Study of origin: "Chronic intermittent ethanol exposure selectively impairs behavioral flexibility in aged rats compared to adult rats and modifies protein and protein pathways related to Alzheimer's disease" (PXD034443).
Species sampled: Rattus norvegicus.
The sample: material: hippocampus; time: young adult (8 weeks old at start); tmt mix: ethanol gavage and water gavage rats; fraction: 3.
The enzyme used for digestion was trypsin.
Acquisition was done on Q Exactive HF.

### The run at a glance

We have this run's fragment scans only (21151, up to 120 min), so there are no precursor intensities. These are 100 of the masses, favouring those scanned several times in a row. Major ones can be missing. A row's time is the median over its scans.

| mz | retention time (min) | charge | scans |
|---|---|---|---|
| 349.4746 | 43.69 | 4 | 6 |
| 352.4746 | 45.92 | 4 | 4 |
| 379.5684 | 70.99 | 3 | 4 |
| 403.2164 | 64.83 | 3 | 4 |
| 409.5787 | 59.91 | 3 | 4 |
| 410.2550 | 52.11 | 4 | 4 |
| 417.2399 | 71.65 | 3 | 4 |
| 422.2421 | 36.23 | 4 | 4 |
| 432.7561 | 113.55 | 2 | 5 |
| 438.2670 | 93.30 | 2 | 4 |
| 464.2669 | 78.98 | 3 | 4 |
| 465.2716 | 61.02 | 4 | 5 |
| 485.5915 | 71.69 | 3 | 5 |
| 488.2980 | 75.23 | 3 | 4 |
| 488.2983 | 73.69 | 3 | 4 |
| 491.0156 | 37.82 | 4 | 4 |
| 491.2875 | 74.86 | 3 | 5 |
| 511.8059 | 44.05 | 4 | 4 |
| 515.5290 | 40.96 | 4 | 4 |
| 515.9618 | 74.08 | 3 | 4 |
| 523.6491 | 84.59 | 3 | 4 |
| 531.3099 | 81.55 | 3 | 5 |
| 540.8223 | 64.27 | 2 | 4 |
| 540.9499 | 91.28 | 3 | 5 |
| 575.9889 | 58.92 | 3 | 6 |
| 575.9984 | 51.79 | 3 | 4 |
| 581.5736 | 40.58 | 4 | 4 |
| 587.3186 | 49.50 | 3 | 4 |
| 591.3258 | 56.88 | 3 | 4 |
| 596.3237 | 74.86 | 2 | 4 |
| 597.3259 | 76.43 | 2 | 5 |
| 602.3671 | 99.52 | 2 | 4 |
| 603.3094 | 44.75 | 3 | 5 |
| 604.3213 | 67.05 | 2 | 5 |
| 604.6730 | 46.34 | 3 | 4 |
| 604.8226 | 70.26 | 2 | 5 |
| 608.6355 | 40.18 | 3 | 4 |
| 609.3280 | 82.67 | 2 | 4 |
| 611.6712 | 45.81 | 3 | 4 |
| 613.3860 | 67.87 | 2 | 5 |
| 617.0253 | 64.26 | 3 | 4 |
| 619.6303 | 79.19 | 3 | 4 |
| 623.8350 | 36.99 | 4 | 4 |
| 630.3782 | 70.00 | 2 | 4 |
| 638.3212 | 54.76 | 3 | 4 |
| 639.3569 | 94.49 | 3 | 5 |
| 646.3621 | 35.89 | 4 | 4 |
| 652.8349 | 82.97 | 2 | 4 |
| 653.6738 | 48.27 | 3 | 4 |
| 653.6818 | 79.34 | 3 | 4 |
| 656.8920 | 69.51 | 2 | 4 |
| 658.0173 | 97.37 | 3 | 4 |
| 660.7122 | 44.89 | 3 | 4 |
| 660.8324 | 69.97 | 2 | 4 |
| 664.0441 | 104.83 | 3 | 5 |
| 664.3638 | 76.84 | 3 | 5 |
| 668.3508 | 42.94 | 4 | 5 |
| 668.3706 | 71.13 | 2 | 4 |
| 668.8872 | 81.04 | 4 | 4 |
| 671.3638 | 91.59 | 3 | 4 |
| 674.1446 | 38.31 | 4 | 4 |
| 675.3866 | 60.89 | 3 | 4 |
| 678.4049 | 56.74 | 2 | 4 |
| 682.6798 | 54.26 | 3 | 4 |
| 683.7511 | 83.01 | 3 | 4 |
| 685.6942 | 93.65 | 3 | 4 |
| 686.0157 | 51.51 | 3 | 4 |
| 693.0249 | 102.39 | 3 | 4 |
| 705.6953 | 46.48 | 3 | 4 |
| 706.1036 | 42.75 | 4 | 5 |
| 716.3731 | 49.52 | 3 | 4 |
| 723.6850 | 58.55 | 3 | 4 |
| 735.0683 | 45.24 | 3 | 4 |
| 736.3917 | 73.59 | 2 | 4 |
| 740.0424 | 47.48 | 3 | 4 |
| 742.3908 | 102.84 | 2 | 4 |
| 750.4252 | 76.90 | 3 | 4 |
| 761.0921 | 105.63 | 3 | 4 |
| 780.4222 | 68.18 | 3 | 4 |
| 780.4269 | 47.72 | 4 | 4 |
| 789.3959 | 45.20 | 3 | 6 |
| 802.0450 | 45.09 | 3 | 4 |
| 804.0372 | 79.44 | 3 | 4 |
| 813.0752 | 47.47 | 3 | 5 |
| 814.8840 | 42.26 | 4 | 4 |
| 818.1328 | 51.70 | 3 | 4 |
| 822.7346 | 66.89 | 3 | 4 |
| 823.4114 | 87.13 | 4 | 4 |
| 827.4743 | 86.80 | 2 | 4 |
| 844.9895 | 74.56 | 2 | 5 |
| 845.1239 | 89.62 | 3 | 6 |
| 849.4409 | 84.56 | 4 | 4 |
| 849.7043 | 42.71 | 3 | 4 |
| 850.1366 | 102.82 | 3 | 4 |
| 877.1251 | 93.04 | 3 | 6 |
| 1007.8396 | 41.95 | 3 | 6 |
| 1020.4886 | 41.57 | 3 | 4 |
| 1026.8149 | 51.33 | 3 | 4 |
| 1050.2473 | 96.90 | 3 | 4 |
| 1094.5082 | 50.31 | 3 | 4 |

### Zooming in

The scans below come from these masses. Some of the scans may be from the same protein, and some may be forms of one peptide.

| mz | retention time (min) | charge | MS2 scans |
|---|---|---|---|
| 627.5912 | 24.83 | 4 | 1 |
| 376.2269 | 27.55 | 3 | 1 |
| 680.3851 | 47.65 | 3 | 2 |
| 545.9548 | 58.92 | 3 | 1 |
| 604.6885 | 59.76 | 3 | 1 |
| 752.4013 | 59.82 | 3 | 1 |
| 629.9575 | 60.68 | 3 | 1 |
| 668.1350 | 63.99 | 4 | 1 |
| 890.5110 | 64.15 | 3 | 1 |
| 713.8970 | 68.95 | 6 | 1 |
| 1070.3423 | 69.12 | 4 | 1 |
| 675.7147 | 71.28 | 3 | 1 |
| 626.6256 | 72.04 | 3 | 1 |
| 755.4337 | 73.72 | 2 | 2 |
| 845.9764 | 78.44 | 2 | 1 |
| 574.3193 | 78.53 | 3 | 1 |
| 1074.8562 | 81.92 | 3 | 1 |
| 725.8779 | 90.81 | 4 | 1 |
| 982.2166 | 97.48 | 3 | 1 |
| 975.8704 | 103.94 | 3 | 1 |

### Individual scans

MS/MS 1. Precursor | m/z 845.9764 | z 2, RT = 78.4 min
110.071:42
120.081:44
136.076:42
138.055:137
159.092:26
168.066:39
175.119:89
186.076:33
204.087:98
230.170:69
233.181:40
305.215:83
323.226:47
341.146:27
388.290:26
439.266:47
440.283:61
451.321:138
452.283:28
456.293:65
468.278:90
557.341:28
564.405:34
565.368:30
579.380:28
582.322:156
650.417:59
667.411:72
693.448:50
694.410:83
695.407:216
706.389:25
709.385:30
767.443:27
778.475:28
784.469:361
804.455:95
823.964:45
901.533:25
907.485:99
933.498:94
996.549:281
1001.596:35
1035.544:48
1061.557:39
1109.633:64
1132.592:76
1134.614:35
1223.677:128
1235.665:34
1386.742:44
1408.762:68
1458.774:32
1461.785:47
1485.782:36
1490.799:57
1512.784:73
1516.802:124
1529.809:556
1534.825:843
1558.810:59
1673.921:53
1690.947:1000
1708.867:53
Annotation: y1 +R (175.119) | y4 +PLA (456.293) | y5 +T (557.341) | y7 +QV (784.469) | y9 +PN(deam) (996.549) | y10 +L (1109.633) | y11 +N (1223.677) | b1 +(tmtpro)-Y (468.278) | b2 +N (582.322) | b3 +L (695.407) | b5 +PN(deam) (907.485) | b6 +Q (1035.544) | b7 +V (1134.614) | b8 +T (1235.665) | y4-NH3 (439.266) | y7-NH3 (767.443) | a1 (440.283) | a3 (667.411) | parent (1690.947) | int PN(deam)Q (341.146) | immonium Y (136.076) | cleaved tag (305.215)
Putative IDs:
* (tmtpro)-YNLPN(deam)QVTPLAR (99%)

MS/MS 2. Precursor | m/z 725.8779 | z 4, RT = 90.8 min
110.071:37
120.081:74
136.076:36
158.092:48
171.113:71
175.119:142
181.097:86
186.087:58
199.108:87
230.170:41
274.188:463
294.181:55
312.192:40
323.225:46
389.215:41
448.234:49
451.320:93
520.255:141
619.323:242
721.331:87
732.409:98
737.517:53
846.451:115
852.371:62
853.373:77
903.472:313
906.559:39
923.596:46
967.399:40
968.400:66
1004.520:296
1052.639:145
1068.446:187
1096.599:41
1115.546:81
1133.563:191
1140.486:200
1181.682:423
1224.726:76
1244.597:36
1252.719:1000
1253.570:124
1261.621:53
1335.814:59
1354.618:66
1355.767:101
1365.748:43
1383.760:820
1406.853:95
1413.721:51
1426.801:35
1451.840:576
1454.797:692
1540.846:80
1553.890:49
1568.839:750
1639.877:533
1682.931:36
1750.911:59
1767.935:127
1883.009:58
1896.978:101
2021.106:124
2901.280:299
Annotation: y1 +R (175.119) | y2 +V (274.188) | y3 +D (389.215) | y4 +M (520.255) | y5 +V (619.323) | y6 +L (732.409) | y7 +N (846.451) | y8 +G (903.472) | y9 +T (1004.520) | y10 +E (1133.563) | y11 +Q (1261.621) | b1 +(tmtpro)-K(tmtpro) (737.517) | b2 +W (923.596) | b3 +E (1052.639) | b4 +E (1181.682) | b5 +A (1252.719) | b6 +M (1383.760) | b7 +A (1454.797) | b8 +N (1568.839) | b9 +A (1639.877) | b10 +Q (1767.935) | b11 +E (1896.978) | y1-NH3 (158.092) | y10-H2O (1115.546) | y11-NH3 (1244.597) | b6-H2O (1365.748) | b10-NH3 (1750.911) | a5 (1224.726) | a6 (1355.767) | a7 (1426.801) | a8 (1540.846) | int AN (186.087)
Putative IDs:
* (tmtpro)-K(tmtpro)WEEAMANAQETGNLVMDVR (99%)

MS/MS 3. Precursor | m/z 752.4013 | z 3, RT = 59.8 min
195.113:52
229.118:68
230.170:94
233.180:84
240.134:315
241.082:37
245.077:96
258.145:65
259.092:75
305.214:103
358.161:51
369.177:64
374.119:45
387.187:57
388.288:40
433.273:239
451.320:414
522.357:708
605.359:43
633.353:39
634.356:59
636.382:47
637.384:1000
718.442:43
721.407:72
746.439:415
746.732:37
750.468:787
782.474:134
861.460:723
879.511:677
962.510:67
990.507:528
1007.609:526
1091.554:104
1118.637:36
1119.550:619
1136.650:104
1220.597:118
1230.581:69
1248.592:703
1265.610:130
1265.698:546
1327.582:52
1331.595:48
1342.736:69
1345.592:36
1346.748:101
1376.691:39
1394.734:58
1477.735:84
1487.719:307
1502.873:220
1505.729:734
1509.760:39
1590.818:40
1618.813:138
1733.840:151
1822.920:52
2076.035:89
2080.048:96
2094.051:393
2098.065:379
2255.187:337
Annotation: y1 +K(tmtpro) (451.320) | y2 +A (522.357) | y3 +D (637.384) | y4 +I (750.468) | y5 +E (879.511) | b9 (1376.691) | b10 +E (1505.729) | b11 +I (1618.813) | b12 +D (1733.840) | b10-H2O (1487.719) | a10 (1477.735) | a11 (1590.818) | parent-NH3^3+ (746.732) | parent (2255.187) | int ELD (358.161) | int DEE (374.119) | cleaved tag (305.214)
Putative IDs:
* QAELDEEEK(tmtpro)EIDAK(tmtpro) (80%)

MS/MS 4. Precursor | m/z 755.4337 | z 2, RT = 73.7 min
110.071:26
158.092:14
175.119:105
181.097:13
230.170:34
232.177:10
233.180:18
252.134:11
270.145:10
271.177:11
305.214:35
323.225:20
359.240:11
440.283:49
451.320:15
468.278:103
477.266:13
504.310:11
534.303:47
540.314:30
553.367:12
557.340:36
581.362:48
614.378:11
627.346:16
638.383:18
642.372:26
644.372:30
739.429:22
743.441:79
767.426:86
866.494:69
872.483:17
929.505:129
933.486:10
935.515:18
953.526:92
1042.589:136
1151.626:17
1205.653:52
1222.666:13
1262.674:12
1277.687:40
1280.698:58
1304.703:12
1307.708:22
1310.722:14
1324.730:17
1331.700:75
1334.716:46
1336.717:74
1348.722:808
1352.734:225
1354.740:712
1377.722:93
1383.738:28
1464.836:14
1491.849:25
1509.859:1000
Annotation: y1 +R (175.119) | y3 +AL (359.240) | y5 +PT (557.340) | y6 +S (644.372) | y7 +V (743.441) | y8 +E (872.483) | y9 +G (929.505) | y10 +I (1042.589) | b1 +(tmtpro)-Y (468.278) | b2 +I (581.362) | b3 +G (638.383) | b4 +E (767.426) | b5 +V (866.494) | b6 +S (953.526) | b8 +PT (1151.626) | b9 +A (1222.666) | y1-NH3 (158.092) | y2-NH3 (271.177) | y5-NH3 (540.314) | y6-NH3 (627.346) | b6-H2O (935.515) | a1 (440.283) | a2 (553.367) | a4 (739.429) | parent (1509.859) | int PTA-H2O (252.134) | int PTA (270.145) | cleaved tag (305.214)
Putative IDs:
* (tmtpro)-YIGEVSPTALR (99%)

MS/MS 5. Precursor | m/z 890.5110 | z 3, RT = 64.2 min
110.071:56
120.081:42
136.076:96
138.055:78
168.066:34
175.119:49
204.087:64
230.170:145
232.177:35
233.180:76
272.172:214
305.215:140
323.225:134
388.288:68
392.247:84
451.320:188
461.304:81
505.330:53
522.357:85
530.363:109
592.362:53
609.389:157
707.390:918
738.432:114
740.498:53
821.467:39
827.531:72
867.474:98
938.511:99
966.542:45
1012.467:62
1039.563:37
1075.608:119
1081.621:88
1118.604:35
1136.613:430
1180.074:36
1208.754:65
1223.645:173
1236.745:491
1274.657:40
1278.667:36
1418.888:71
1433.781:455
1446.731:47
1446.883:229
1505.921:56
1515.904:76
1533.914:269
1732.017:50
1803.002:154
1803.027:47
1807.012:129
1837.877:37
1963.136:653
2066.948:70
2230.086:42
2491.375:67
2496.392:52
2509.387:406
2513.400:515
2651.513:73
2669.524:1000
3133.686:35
Annotation: y1 +K(tmtpro) (451.320) | y2 +A (522.357) | y3 +S (609.389) | y4 +E (738.432) | y5 +E (867.474) | y6 +A (938.511) | y7 +T (1039.563) | y8 +P (1136.613) | y9 +S (1223.645) | y11 +PL (1433.781) | y13 +PK(tmtpro) (1963.136) | b1 +(tmtpro)-S (392.247) | b2 +L (505.330) | b3 +S (592.362) | b4 +D (707.390) | b6 +PK(tmtpro) (1236.745) | b8 +PL (1446.883) | b9 +S (1533.914) | b11 +PT (1732.017) | b13^2+ +AE (966.542) | y8-H2O (1118.604) | b9-H2O (1515.904) | a6 (1208.754) | a8 (1418.888) | a9 (1505.921) | parent (2669.524) | int PK(tmtpro) (530.363) | int PK(tmtpro)PL (740.498) | int PK(tmtpro)PLS (827.531) | cleaved tag (305.215)
Putative IDs:
* (tmtpro)-SLSDPK(tmtpro)PLSPTAEESAK(tmtpro) (99%)

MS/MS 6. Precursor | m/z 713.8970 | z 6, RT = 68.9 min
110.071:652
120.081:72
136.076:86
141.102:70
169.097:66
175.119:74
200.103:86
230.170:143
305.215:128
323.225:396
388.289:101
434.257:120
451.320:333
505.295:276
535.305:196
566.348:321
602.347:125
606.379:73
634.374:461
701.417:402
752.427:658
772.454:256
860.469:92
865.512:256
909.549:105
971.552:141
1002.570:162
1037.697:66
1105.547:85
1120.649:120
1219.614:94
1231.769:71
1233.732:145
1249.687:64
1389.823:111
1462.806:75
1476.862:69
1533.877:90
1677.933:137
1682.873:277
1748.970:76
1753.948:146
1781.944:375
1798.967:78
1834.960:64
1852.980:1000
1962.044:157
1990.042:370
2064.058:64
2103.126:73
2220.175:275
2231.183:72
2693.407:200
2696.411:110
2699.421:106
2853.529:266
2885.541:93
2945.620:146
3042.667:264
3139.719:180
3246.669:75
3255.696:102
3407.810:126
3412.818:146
Annotation: y1 +K(tmtpro) (451.320) | y7 (1120.649) | y8 +L (1233.732) | y10 +GV (1389.823) | y11 +S (1476.862) | y12 +G (1533.877) | y14 +GS (1677.933) | y15 +A (1748.970) | y21 (2231.183) | y25 (2945.620) | y26 +P (3042.667) | y27 +P (3139.719) | y31^2+ (1753.948) | b1 +(tmtpro)-E (434.257) | b2 +A (505.295) | b3 +P (602.347) | b4 +V (701.417) | b5 +A (772.454) | b7 +QA (971.552) | int AAG (200.103) | int PPPGQK(tmtpro) (909.549) | cleaved tag (305.215)
Putative IDs:
* (tmtpro)-EAPVAQAPAPPPGQK(tmtpro)PAGDAAAGSGSGVLGRPVMEK(tmtpro) (99%)

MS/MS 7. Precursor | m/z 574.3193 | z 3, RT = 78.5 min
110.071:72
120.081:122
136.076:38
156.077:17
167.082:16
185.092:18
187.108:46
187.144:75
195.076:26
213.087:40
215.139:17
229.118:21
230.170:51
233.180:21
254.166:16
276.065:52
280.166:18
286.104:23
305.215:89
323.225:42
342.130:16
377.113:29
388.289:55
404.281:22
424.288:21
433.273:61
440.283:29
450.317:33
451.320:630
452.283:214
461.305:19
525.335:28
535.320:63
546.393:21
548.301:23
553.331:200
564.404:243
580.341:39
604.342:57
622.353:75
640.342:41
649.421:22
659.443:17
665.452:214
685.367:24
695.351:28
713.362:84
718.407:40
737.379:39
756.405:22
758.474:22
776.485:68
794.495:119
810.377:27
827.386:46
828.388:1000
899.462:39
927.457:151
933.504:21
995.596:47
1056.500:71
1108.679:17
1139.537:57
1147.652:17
Annotation: y1 +K(tmtpro) (451.320) | y2 +L (564.404) | y3 +T (665.452) | y4 +E (794.495) | b1 +(tmtpro)-F (452.283) | b2 +T (553.331) | b3 +C(cam) (713.362) | b4 +D (828.388) | b5 +V (927.457) | b6 +E (1056.500) | y2-H2O (546.393) | y4-H2O (776.485) | b2-H2O (535.320) | b3-H2O (695.351) | b4-H2O (810.377) | b7-H2O (1139.537) | a1 (424.288) | a2 (525.335) | a3 (685.367) | a5 (899.462) | int TL-CO (187.144) | int TL (215.139) | int VE (229.118) | int C(cam)D (276.065) | int TC(cam)D (377.113) | immonium F (120.081) | cleaved tag (305.215)
Putative IDs:
* (tmtpro)-FTC(cam)DVETLK(tmtpro) (99%)

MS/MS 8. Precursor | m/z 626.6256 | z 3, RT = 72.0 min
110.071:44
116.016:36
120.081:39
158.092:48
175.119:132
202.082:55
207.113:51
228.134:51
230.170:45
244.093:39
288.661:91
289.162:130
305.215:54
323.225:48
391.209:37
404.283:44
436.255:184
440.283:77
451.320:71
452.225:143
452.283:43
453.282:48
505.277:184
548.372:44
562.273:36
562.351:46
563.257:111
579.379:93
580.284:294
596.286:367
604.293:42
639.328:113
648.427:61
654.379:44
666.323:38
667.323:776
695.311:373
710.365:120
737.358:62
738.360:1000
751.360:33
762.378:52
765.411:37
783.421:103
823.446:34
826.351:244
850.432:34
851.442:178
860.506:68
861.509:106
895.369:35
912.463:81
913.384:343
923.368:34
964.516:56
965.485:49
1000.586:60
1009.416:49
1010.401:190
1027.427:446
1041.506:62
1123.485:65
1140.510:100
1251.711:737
Annotation: y1 +R (175.119) | y3 +GG (289.162) | y4 +Y (452.225) | y5 +Q (580.284) | y6 +D (695.311) | y7 +M (826.351) | y8 +S (913.384) | y9 +N (1027.427) | y10 +L (1140.510) | b1 +(tmtpro)-M (436.255) | b2 +C(cam) (596.286) | b3 +A (667.323) | b4 +A (738.360) | b5 +L (851.442) | b6 +N (965.485) | y1-NH3 (158.092) | y5-NH3 (563.257) | y8-H2O (895.369) | y9-H2O (1009.416) | y9-NH3 (1010.401) | y10-NH3 (1123.485) | a3 (639.328) | a4 (710.365) | a5 (823.446) | int NS (202.082) | int LN (228.134) | int DQ (244.093) | cleaved tag (305.215)
Putative IDs:
* (tmtpro)-MC(cam)AALNSMDQYGGR (99%)

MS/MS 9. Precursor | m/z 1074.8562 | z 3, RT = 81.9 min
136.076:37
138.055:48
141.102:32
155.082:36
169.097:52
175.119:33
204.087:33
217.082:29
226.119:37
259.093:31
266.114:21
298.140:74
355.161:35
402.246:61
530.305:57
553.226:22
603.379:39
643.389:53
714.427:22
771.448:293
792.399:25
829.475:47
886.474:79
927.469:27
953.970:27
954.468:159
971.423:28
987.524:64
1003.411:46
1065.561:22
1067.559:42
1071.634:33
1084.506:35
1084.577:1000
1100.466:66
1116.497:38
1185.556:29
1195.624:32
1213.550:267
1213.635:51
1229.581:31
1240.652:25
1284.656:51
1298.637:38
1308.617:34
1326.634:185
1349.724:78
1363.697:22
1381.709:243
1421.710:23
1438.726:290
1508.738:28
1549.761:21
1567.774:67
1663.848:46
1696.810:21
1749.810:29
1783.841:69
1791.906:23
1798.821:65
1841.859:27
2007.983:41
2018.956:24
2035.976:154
Annotation: y1 +R (175.119) | y4 +GGL (402.246) | y5 +Q (530.305) | y6 +L (643.389) | y7 +A (714.427) | y8 +G (771.448) | y9 +D (886.474) | y10 +T (987.524) | y11 +P (1084.577) | y13 +AE (1284.656) | y14 +P (1381.709) | y15 +G (1438.726) | y16 +E (1567.774) | y17 +E (1696.810) | y18 +S (1783.841) | b8 (792.399) | b10 +YE (1084.506) | b11 +E (1213.550) | b12 +L (1326.634) | b17 (1841.859) | y11-NH3 (1067.559) | y14-H2O (1363.697) | y16-H2O (1549.761) | b12-H2O (1308.617) | b13-H2O (1421.710) | b14-H2O (1508.738) | a11 (1185.556) | a12 (1298.637) | int PA-CO (141.102) | int GP (155.082) | int PA (169.097) | int SE (217.082) | int GPA (226.119) | int EE (259.093) | int PAE (298.140) | int EGPA (355.161) | immonium Y (136.076)
Putative IDs:
* LPHNATTGYEELLSEEGPAEPTDGALQGGLR (99%)

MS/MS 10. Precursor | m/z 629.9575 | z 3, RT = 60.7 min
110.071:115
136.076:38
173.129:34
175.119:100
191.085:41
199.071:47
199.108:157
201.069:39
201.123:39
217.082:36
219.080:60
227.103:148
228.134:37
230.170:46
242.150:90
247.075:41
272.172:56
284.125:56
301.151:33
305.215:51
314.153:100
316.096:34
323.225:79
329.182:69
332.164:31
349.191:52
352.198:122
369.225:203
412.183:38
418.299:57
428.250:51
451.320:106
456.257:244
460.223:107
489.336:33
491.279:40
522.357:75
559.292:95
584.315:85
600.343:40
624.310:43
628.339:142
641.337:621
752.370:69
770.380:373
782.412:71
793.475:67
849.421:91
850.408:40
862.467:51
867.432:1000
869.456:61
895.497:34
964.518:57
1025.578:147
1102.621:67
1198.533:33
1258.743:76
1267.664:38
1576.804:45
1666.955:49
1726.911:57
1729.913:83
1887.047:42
Annotation: y1 +R (175.119) | y2 +P (272.172) | y3 +P (369.225) | y4 +S (456.257) | y5 +Q (584.315) | y6 +G (641.337) | y7 +E (770.380) | y8 +P (867.432) | y11 +DSE (1198.533) | b2 +MS (219.080) | b3 +L (332.164) | b4 +Q (460.223) | b5 +V (559.292) | y3-NH3 (352.198) | y6-NH3 (624.310) | y7-H2O (752.370) | y8-H2O (849.421) | y8-NH3 (850.408) | b2-H2O (201.069) | b3-H2O (314.153) | a2 (191.085) | int SL-CO (173.129) | int SE-H2O (199.071) | int EP-CO (199.108) | int SL (201.123) | int SE (217.082) | int EP (227.103) | int QV (228.134) | int LQ (242.150) | int MD (247.075) | int PEG (284.125) | int SLQ (329.182) | int PEGQ (412.183) | int SLQV (428.250)
Putative IDs:
* MSLQVMDSEPEGQSPPR (99%)

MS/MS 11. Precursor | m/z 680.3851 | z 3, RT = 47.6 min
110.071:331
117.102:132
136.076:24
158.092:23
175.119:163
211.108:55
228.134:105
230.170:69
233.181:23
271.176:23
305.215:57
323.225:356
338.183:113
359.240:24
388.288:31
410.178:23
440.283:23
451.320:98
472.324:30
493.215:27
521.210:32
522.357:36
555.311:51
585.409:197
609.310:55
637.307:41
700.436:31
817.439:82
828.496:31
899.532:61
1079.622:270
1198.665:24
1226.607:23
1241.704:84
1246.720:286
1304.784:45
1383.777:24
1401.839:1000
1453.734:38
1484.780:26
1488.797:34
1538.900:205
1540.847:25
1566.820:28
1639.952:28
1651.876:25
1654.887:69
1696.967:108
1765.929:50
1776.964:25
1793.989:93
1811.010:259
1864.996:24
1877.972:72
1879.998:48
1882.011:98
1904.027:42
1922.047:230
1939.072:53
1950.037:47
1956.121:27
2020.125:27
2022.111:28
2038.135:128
Annotation: y1 +R (175.119) | y3 +AL (359.240) | y4 +L (472.324) | y5 +I (585.409) | y6 +D (700.436) | y7 +Q (828.496) | y8 +A (899.532) | b11 (1453.734) | b12 +I (1566.820) | y1-NH3 (158.092) | y2-NH3 (271.176) | y10-H2O (1079.622) | y14-H2O (1488.797) | parent (2038.135) | int NGTH (410.178) | immonium H (110.071) | cleaved tag (305.215)
Putative IDs:
* (tmtpro)-VQNGTHPTAQDILALR picked at isotope +1 (90%)

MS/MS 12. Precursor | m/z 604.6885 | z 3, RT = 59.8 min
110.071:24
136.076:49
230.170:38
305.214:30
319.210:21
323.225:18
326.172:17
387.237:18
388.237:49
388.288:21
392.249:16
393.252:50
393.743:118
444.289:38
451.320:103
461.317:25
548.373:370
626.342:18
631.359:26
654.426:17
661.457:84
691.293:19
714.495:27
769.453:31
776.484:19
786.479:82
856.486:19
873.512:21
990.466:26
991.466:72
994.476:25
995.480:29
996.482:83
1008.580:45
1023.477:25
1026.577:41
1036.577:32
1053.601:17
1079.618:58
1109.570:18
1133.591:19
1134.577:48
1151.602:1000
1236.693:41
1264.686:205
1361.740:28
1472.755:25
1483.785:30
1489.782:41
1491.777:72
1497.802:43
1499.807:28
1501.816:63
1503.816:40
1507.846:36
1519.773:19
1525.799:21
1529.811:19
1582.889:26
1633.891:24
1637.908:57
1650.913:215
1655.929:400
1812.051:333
Annotation: y1 +K(tmtpro) (451.320) | y2 +P (548.373) | y3 +L (661.457) | y4 +D (776.484) | y6 +SY (1026.577) | b1 +(tmtpro)-R (461.317) | b4 +PID (786.479) | b4^2+ (393.743) | b5 +S (873.512) | b6 +Y (1036.577) | b7 +D (1151.602) | b8 +L (1264.686) | b9 +P (1361.740) | b3-NH3 (654.426) | b4-NH3 (769.453) | b5-NH3 (856.486) | b7-H2O (1133.591) | b7-NH3 (1134.577) | a6 (1008.580) | a8 (1236.693) | parent (1812.051) | int PID (326.172) | int PIDSYD (691.293) | immonium Y (136.076) | cleaved tag (305.214)
Putative IDs:
* (tmtpro)-RPIDSYDLPK(tmtpro) (99%)

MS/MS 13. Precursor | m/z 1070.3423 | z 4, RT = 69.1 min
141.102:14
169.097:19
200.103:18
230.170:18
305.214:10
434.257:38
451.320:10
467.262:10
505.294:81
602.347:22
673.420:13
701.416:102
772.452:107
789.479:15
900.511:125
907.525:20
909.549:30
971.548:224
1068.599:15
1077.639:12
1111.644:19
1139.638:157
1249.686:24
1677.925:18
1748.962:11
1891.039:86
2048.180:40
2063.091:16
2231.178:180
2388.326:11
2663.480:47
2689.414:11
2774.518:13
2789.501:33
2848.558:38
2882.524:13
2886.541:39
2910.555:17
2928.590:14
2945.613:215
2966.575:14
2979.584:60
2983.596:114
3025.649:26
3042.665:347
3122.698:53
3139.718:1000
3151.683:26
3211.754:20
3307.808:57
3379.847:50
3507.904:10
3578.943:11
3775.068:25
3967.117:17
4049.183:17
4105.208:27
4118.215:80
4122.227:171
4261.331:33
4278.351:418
The same neutral mass as scan 6, in a different charge state and at about the same time. The peaks in common include scan 6's b7, y1, y14, y15, y21, y25, y26 and y27.
Annotation: y1 +K(tmtpro) (451.320) | y5 (907.525) | y14 (1677.925) | y15 +A (1748.962) | y17 +AA (1891.039) | y19 +GD (2063.091) | y21 +PA (2231.178) | y22 +K(tmtpro) (2663.480) | y24 +GQ (2848.558) | y25 +P (2945.613) | y26 +P (3042.665) | y27 +P (3139.718) | y29 +PA (3307.808) | b1 +(tmtpro)-E (434.257) | b2 +A (505.294) | b3 +P (602.347) | b4 +V (701.416) | b5 +A (772.452) | b6 +Q (900.511) | b7 +A (971.548) | b8 +P (1068.599) | b9 +A (1139.638) | b15 (2048.180) | b19 (2388.326) | y23-NH3 (2774.518) | y26-NH3 (3025.649) | y27-NH3 (3122.698) | a4 (673.420) | a9 (1111.644) | parent (4278.351) | int AP-CO (141.102) | int AP (169.097) | int AQ (200.103) | int PVAQA (467.262) | int PPPGQK(tmtpro) (909.549) | cleaved tag (305.214)
Putative IDs:
* (tmtpro)-EAPVAQAPAPPPGQK(tmtpro)PAGDAAAGSGSGVLGRPVMEK(tmtpro) (99%)

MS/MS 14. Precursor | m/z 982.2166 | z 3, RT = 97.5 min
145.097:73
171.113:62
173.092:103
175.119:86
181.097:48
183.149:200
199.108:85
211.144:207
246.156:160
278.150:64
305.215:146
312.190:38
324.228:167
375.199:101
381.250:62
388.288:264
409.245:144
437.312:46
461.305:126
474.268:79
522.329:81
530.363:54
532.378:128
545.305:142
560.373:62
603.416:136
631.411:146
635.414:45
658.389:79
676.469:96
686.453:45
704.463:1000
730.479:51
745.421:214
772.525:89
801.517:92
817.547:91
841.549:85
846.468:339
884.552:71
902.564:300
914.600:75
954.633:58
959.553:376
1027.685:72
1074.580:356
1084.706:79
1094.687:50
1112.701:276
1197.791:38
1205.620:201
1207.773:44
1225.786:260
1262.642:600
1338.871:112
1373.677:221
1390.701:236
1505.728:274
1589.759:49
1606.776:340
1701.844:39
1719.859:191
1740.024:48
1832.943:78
Annotation: y1 +R (175.119) | y2 +A (246.156) | y3 +E (375.199) | y4 +V (474.268) | y5 +A (545.305) | y6 +L (658.389) | y7 +S (745.421) | y8 +T (846.468) | y9 +L (959.553) | y10 +D (1074.580) | y11 +M (1205.620) | y12 +G (1262.642) | y13 +Q (1390.701) | y14 +D (1505.728) | y15 +T (1606.776) | y16 +L (1719.859) | y17 +I (1832.943) | b2 +TA (173.092) | b4 +VK(tmtpro) (704.463) | b5 +P (801.517) | b6 +T (902.564) | b8 +PI (1112.701) | b9 +I (1225.786) | b10 +L (1338.871) | b14 (1740.024) | y13-NH3 (1373.677) | y15-NH3 (1589.759) | y16-H2O (1701.844) | b4-H2O (686.453) | b6-H2O (884.552) | b8-H2O (1094.687) | b9-H2O (1207.773) | a2 (145.097) | a4 (676.469) | a8 (1084.706) | a9 (1197.791) | int AV (171.113) | int PT-H2O (181.097) | int PI-CO (183.149) | int PT (199.108) | int PI (211.144) | int TPI (312.190) | int PII (324.228) | int PTPI (409.245) | int PIIL (437.312) | int PTPII (522.329) | int K(tmtpro)P (530.363) | int VK(tmtpro) (532.378) | int AVK(tmtpro) (603.416) | int K(tmtpro)PT (631.411) | int PTPIIL (635.414) | int VK(tmtpro)PT (730.479) | cleaved tag (305.215)
Putative IDs:
* TAVK(tmtpro)PTPIILTDQGMDLTSLAVEAR (99%)

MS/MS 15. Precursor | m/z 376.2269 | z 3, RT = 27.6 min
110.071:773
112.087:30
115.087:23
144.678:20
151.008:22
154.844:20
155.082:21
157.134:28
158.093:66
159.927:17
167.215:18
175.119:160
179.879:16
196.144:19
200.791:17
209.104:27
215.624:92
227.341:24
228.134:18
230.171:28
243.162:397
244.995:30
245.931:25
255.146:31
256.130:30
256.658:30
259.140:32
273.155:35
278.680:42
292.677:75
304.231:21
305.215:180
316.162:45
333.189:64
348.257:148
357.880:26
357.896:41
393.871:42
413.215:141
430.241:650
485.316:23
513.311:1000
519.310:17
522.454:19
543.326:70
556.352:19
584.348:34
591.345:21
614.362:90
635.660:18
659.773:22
Annotation: y1 +R (175.119) | y3 +GT (333.189) | y4 +P (430.241) | y4^2+ (215.624) | y5 +L (543.326) | y6 +A (614.362) | b2 +(tmtpro)-AH (513.311) | b3 +A (584.348) | b3^2+ (292.677) | y1-NH3 (158.093) | y2-NH3 (259.140) | y3-NH3 (316.162) | y4-NH3 (413.215) | a1 (348.257) | a2 (485.316) | a3 (556.352) | int PG (155.082) | int HA (209.104) | int PGT (256.130) | immonium H (110.071) | immonium R-NH3 (112.087) | cleaved tag (305.215)
Putative IDs:
* (tmtpro)-AHALPGTR (99%)

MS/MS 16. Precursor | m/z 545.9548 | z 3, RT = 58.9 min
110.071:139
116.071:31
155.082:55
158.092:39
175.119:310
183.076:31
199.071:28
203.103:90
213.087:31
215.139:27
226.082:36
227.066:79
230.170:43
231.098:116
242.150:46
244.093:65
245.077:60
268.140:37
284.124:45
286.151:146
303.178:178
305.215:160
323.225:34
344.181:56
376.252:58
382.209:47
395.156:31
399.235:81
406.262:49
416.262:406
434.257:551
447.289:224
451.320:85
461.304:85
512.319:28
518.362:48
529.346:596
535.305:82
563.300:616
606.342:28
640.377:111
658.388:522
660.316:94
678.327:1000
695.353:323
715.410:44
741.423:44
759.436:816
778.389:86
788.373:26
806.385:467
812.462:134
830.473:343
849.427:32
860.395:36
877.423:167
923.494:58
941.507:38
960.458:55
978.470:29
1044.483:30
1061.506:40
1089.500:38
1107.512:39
Annotation: y1 +R (175.119) | y2 +Q (303.178) | y3 +L (416.262) | y4 +I (529.346) | y5 +E (658.388) | y6 +T (759.436) | y7 +A (830.473) | b1 +(tmtpro)-E (434.257) | b2 +E (563.300) | b3 +D (678.327) | b4 +Q (806.385) | b5 +A (877.423) | b6 +T (978.470) | b7 +E (1107.512) | y1-NH3 (158.092) | y2-NH3 (286.151) | y3-NH3 (399.235) | y4-NH3 (512.319) | y5-H2O (640.377) | y6-H2O (741.423) | y7-H2O (812.462) | y8-NH3 (941.507) | b3-H2O (660.316) | b4-H2O (788.373) | b5-NH3 (860.395) | b6-H2O (960.458) | b7-H2O (1089.500) | a1 (406.262) | a2 (535.305) | a4 (778.389) | a5 (849.427) | int TE-CO (203.103) | int TE-H2O (213.087) | int ED-H2O (227.066) | int TE (231.098) | int LQ (242.150) | int DQ (244.093) | int ED (245.077) | int TEI (344.181) | cleaved tag (305.215)
Putative IDs:
* (tmtpro)-EEDQATEILQR (99%)

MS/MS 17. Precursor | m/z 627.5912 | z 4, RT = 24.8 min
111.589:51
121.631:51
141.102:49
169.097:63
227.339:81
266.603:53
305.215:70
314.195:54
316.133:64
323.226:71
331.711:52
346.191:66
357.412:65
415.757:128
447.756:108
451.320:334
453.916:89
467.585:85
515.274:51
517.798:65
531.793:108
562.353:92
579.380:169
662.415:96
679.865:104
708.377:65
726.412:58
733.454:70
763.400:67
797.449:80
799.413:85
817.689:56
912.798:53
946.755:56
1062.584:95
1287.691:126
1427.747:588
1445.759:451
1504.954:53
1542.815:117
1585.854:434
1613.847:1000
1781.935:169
Annotation: y1 +K(tmtpro) (451.320) | y2 +Q (579.380) | y3 +M(ox) (726.412) | y4 +A (797.449) | y5^2+ +P (447.756) | b6 (1062.584) | b6^2+ (531.793) | b8 +PQ (1287.691) | b9^2+ +A (679.865) | b10 +S (1445.759) | b11 +P (1542.815) | b12 +A (1613.847) | b14 +PA (1781.935) | y2-NH3 (562.353) | y3-CH4SO (662.415) | y4-CH4SO (733.454) | y5-CH4SO^2+ (415.757) | b10-H2O (1427.747) | b11-NH3^2+ (763.400) | a12 (1585.854) | int PA-CO (141.102) | int PA (169.097) | int PAM(ox) (316.133) | cleaved tag (305.215)
Putative IDs:
* (tmtpro)-HETRPHPQASPAPAM(ox)QK(tmtpro) (99%)

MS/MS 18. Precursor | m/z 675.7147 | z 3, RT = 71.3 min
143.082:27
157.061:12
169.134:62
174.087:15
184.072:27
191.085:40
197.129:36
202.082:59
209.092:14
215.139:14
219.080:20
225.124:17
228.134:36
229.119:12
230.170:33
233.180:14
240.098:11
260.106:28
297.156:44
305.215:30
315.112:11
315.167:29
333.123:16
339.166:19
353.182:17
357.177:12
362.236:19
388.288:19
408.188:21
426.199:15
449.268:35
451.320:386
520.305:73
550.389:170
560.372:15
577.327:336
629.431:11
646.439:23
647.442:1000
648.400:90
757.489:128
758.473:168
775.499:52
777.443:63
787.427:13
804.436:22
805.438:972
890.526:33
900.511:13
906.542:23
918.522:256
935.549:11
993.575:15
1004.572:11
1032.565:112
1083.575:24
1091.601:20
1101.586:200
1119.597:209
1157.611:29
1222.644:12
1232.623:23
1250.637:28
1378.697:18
Annotation: y1 +K(tmtpro) (451.320) | y2 +V (550.389) | y3 +P (647.442) | y4 +Q (775.499) | y5 +M (906.542) | y6 +S (993.575) | b1 +(tmtpro)-G (362.236) | b2 +S (449.268) | b3 +A (520.305) | b4 +G (577.327) | b6 +VE (805.438) | b7 +L (918.522) | b8 +N (1032.565) | b9 +S (1119.597) | b10 +M (1250.637) | b11 +Q (1378.697) | y3-H2O (629.431) | y4-H2O (757.489) | y4-NH3 (758.473) | b6-H2O (787.427) | b7-H2O (900.511) | b9-H2O (1101.586) | b10-H2O (1232.623) | a6 (777.443) | a7 (890.526) | a8 (1004.572) | a9 (1091.601) | a10 (1222.644) | int PV-CO (169.134) | int NS-CO (174.087) | int NS-H2O (184.072) | int SM-CO (191.085) | int PV (197.129) | int NS (202.082) | int SM (219.080) | int LN (228.134) | int VE (229.119) | int MQ (260.106) | int LNS-H2O (297.156) | int NSM-H2O (315.112) | int LNS (315.167) | int NSM (333.123) | int ELN-H2O (339.166) | int ELN (357.177) | cleaved tag (305.215)
Putative IDs:
* (tmtpro)-GSAGVELNSMQPVK(tmtpro) (99%)

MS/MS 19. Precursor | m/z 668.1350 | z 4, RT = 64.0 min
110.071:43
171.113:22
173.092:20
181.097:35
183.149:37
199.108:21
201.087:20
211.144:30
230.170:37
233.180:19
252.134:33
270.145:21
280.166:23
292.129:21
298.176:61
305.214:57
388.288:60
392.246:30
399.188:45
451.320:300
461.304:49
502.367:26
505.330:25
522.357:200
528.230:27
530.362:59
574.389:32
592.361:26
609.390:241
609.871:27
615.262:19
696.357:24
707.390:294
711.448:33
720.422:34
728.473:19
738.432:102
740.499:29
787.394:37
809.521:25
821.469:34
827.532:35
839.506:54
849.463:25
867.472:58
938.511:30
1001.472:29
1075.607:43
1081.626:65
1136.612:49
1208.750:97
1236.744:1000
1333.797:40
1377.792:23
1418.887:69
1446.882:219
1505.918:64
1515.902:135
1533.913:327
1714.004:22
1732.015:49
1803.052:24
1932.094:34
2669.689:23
Same neutral mass as scan 5, at another charge and at about the same time. Shared peaks include scan 5's b11, y1, y2, y3, y4, y5, y6 and y8.
Annotation: y1 +K(tmtpro) (451.320) | y2 +A (522.357) | y3 +S (609.390) | y4 +E (738.432) | y5 +E (867.472) | y6 +A (938.511) | y8 +PT (1136.612) | b1 +(tmtpro)-S (392.246) | b2 +L (505.330) | b3 +S (592.361) | b4 +D (707.390) | b6 +PK(tmtpro) (1236.744) | b7 +P (1333.797) | b8 +L (1446.882) | b9 +S (1533.913) | b11 +PT (1732.015) | b12 +A (1803.052) | b13 +E (1932.094) | y4-H2O (720.422) | y5-H2O (849.463) | b6-H2O^2+ (609.871) | b9-H2O (1515.902) | b11-H2O (1714.004) | a6 (1208.750) | a8 (1418.887) | a9 (1505.918) | int PT-CO (171.113) | int TA (173.092) | int PT-H2O (181.097) | int PL-CO (183.149) | int PT (199.108) | int AE (201.087) | int PL (211.144) | int PTA-H2O (252.134) | int PTA (270.145) | int PLS-H2O (280.166) | int PLS (298.176) | int PTAE (399.188) | int PK(tmtpro)-CO (502.367) | int PTAEE (528.230) | int PK(tmtpro) (530.362) | int PTAEES (615.262) | int PK(tmtpro)PL (740.499) | int PK(tmtpro)PLS (827.532) | cleaved tag (305.214)
Putative IDs:
* (tmtpro)-SLSDPK(tmtpro)PLSPTAEESAK(tmtpro) (99%)
Probable co-eluting peptide: (tmtpro)-GVLHQVMM(ox)PDSEALR (3+), giving b2 (461.304) | b3 (574.389) | b4 (711.448) | y7 (787.394) | b5 (839.506)

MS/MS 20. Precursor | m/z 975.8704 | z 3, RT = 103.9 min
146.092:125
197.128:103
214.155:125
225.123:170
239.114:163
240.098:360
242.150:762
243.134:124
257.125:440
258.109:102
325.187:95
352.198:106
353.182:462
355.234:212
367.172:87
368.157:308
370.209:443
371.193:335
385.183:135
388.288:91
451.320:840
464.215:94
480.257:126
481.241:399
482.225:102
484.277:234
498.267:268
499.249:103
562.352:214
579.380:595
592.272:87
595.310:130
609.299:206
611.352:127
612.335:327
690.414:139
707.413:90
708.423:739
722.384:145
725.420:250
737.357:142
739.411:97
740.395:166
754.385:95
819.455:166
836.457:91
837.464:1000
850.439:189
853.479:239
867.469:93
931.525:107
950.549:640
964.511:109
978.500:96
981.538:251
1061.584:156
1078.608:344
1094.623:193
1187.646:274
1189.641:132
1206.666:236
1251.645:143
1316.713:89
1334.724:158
Annotation: y1 +K(tmtpro) (451.320) | y2 +Q (579.380) | y3 +E (708.423) | y4 +E (837.464) | y5 +L (950.549) | y6 +Q (1078.608) | y7 +Q (1206.666) | y8 +Q (1334.724) | b2 +LQ (242.150) | b3 +L (355.234) | b4 +E (484.277) | b5 +Q (612.335) | b6 +I (725.420) | b7 +Q (853.479) | b8 +Q (981.538) | b9 +L (1094.623) | y2-NH3 (562.352) | y3-H2O (690.414) | y4-H2O (819.455) | y6-NH3 (1061.584) | y7-NH3 (1189.641) | y8-H2O (1316.713) | b2-NH3 (225.123) | b5-NH3 (595.310) | b6-H2O (707.413) | b7-NH3 (836.457) | b8-NH3 (964.511) | a2 (214.155) | int EQ-H2O (240.098) | int LE (243.134) | int QQ (257.125) | int EQ (258.109) | int QLE-H2O (353.182) | int QIQ (370.209) | int QLE (371.193) | int QQQ (385.183) | int QIQQ (498.267) | int QLEQ (499.249)
Putative IDs:
* LQLEQIQQLQQQLQQQLEEQK(tmtpro) (99%)

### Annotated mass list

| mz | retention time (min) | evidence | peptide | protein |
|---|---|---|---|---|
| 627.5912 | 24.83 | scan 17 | (tmtpro)-HETRPHPQASPAPAM(ox)QK(tmtpro) | Bsn |
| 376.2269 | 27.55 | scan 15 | (tmtpro)-AHALPGTR | Bsn |
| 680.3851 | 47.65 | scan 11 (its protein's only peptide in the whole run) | (tmtpro)-VQNGTHPTAQDILALR picked at isotope +1 | Letmd1 (rests on one peptide) |
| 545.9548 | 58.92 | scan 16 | (tmtpro)-EEDQATEILQR | Slc2a3 |
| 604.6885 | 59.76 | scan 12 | (tmtpro)-RPIDSYDLPK(tmtpro) | Lmo7 |
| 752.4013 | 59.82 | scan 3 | QAELDEEEK(tmtpro)EIDAK(tmtpro) (uncertain) | Bsn (or a close relative), if the peptide is right |
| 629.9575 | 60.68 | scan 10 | MSLQVMDSEPEGQSPPR | Plppr4 |
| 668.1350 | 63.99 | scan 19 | (tmtpro)-SLSDPK(tmtpro)PLSPTAEESAK(tmtpro) | Bsn |
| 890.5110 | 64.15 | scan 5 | (tmtpro)-SLSDPK(tmtpro)PLSPTAEESAK(tmtpro) | Bsn |
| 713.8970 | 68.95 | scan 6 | (tmtpro)-EAPVAQAPAPPPGQK(tmtpro)PAGDAAAGSGSGVLGRPVMEK(tmtpro) | Bsn |
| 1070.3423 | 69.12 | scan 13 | (tmtpro)-EAPVAQAPAPPPGQK(tmtpro)PAGDAAAGSGSGVLGRPVMEK(tmtpro) | Bsn |
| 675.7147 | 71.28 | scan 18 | (tmtpro)-GSAGVELNSMQPVK(tmtpro) | Slc2a3 |
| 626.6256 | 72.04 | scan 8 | (tmtpro)-MC(cam)AALNSMDQYGGR | Bsn |
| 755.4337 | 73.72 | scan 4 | (tmtpro)-YIGEVSPTALR | Slc2a3 |
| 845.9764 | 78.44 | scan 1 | (tmtpro)-YNLPN(deam)QVTPLAR | Bsn |
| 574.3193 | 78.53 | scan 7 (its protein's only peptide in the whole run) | (tmtpro)-FTC(cam)DVETLK(tmtpro) | Spats2 (rests on one peptide) |
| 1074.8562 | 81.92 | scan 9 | LPHNATTGYEELLSEEGPAEPTDGALQGGLR | Bsn |
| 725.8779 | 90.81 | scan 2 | (tmtpro)-K(tmtpro)WEEAMANAQETGNLVMDVR | Lmo7 |
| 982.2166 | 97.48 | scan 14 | TAVK(tmtpro)PTPIILTDQGMDLTSLAVEAR | Bsn |
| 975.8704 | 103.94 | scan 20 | LQLEQIQQLQQQLQQQLEEQK(tmtpro) | Bsn |

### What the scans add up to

- Scans 1, 5, 6, 8, 9, 13, 14, 15, 17, 19 and 20: 9 peptides of Protein bassoon (Bsn, O88778). These scans cover residues 893-923, 1661-1685, 1795-1806, 1844-1851, 2094-2107, 2315-2350, 2444-2464, 2843-2859 and 3672-3688 of its 3938 residues. Scan 3 may belong here too.
- Scans 2 and 12: 2 peptides of LIM domain 7 (Lmo7, A0ABK0LP56). These scans cover residues 1130-1149 and 1449-1458 of its 1729 residues.
- Scans 4, 16 and 18: 3 peptides of Solute carrier family 2, facilitated glucose transporter member 3 (Slc2a3, Q07647). These scans cover residues 141-151, 218-228 and 474-487 of its 493 residues.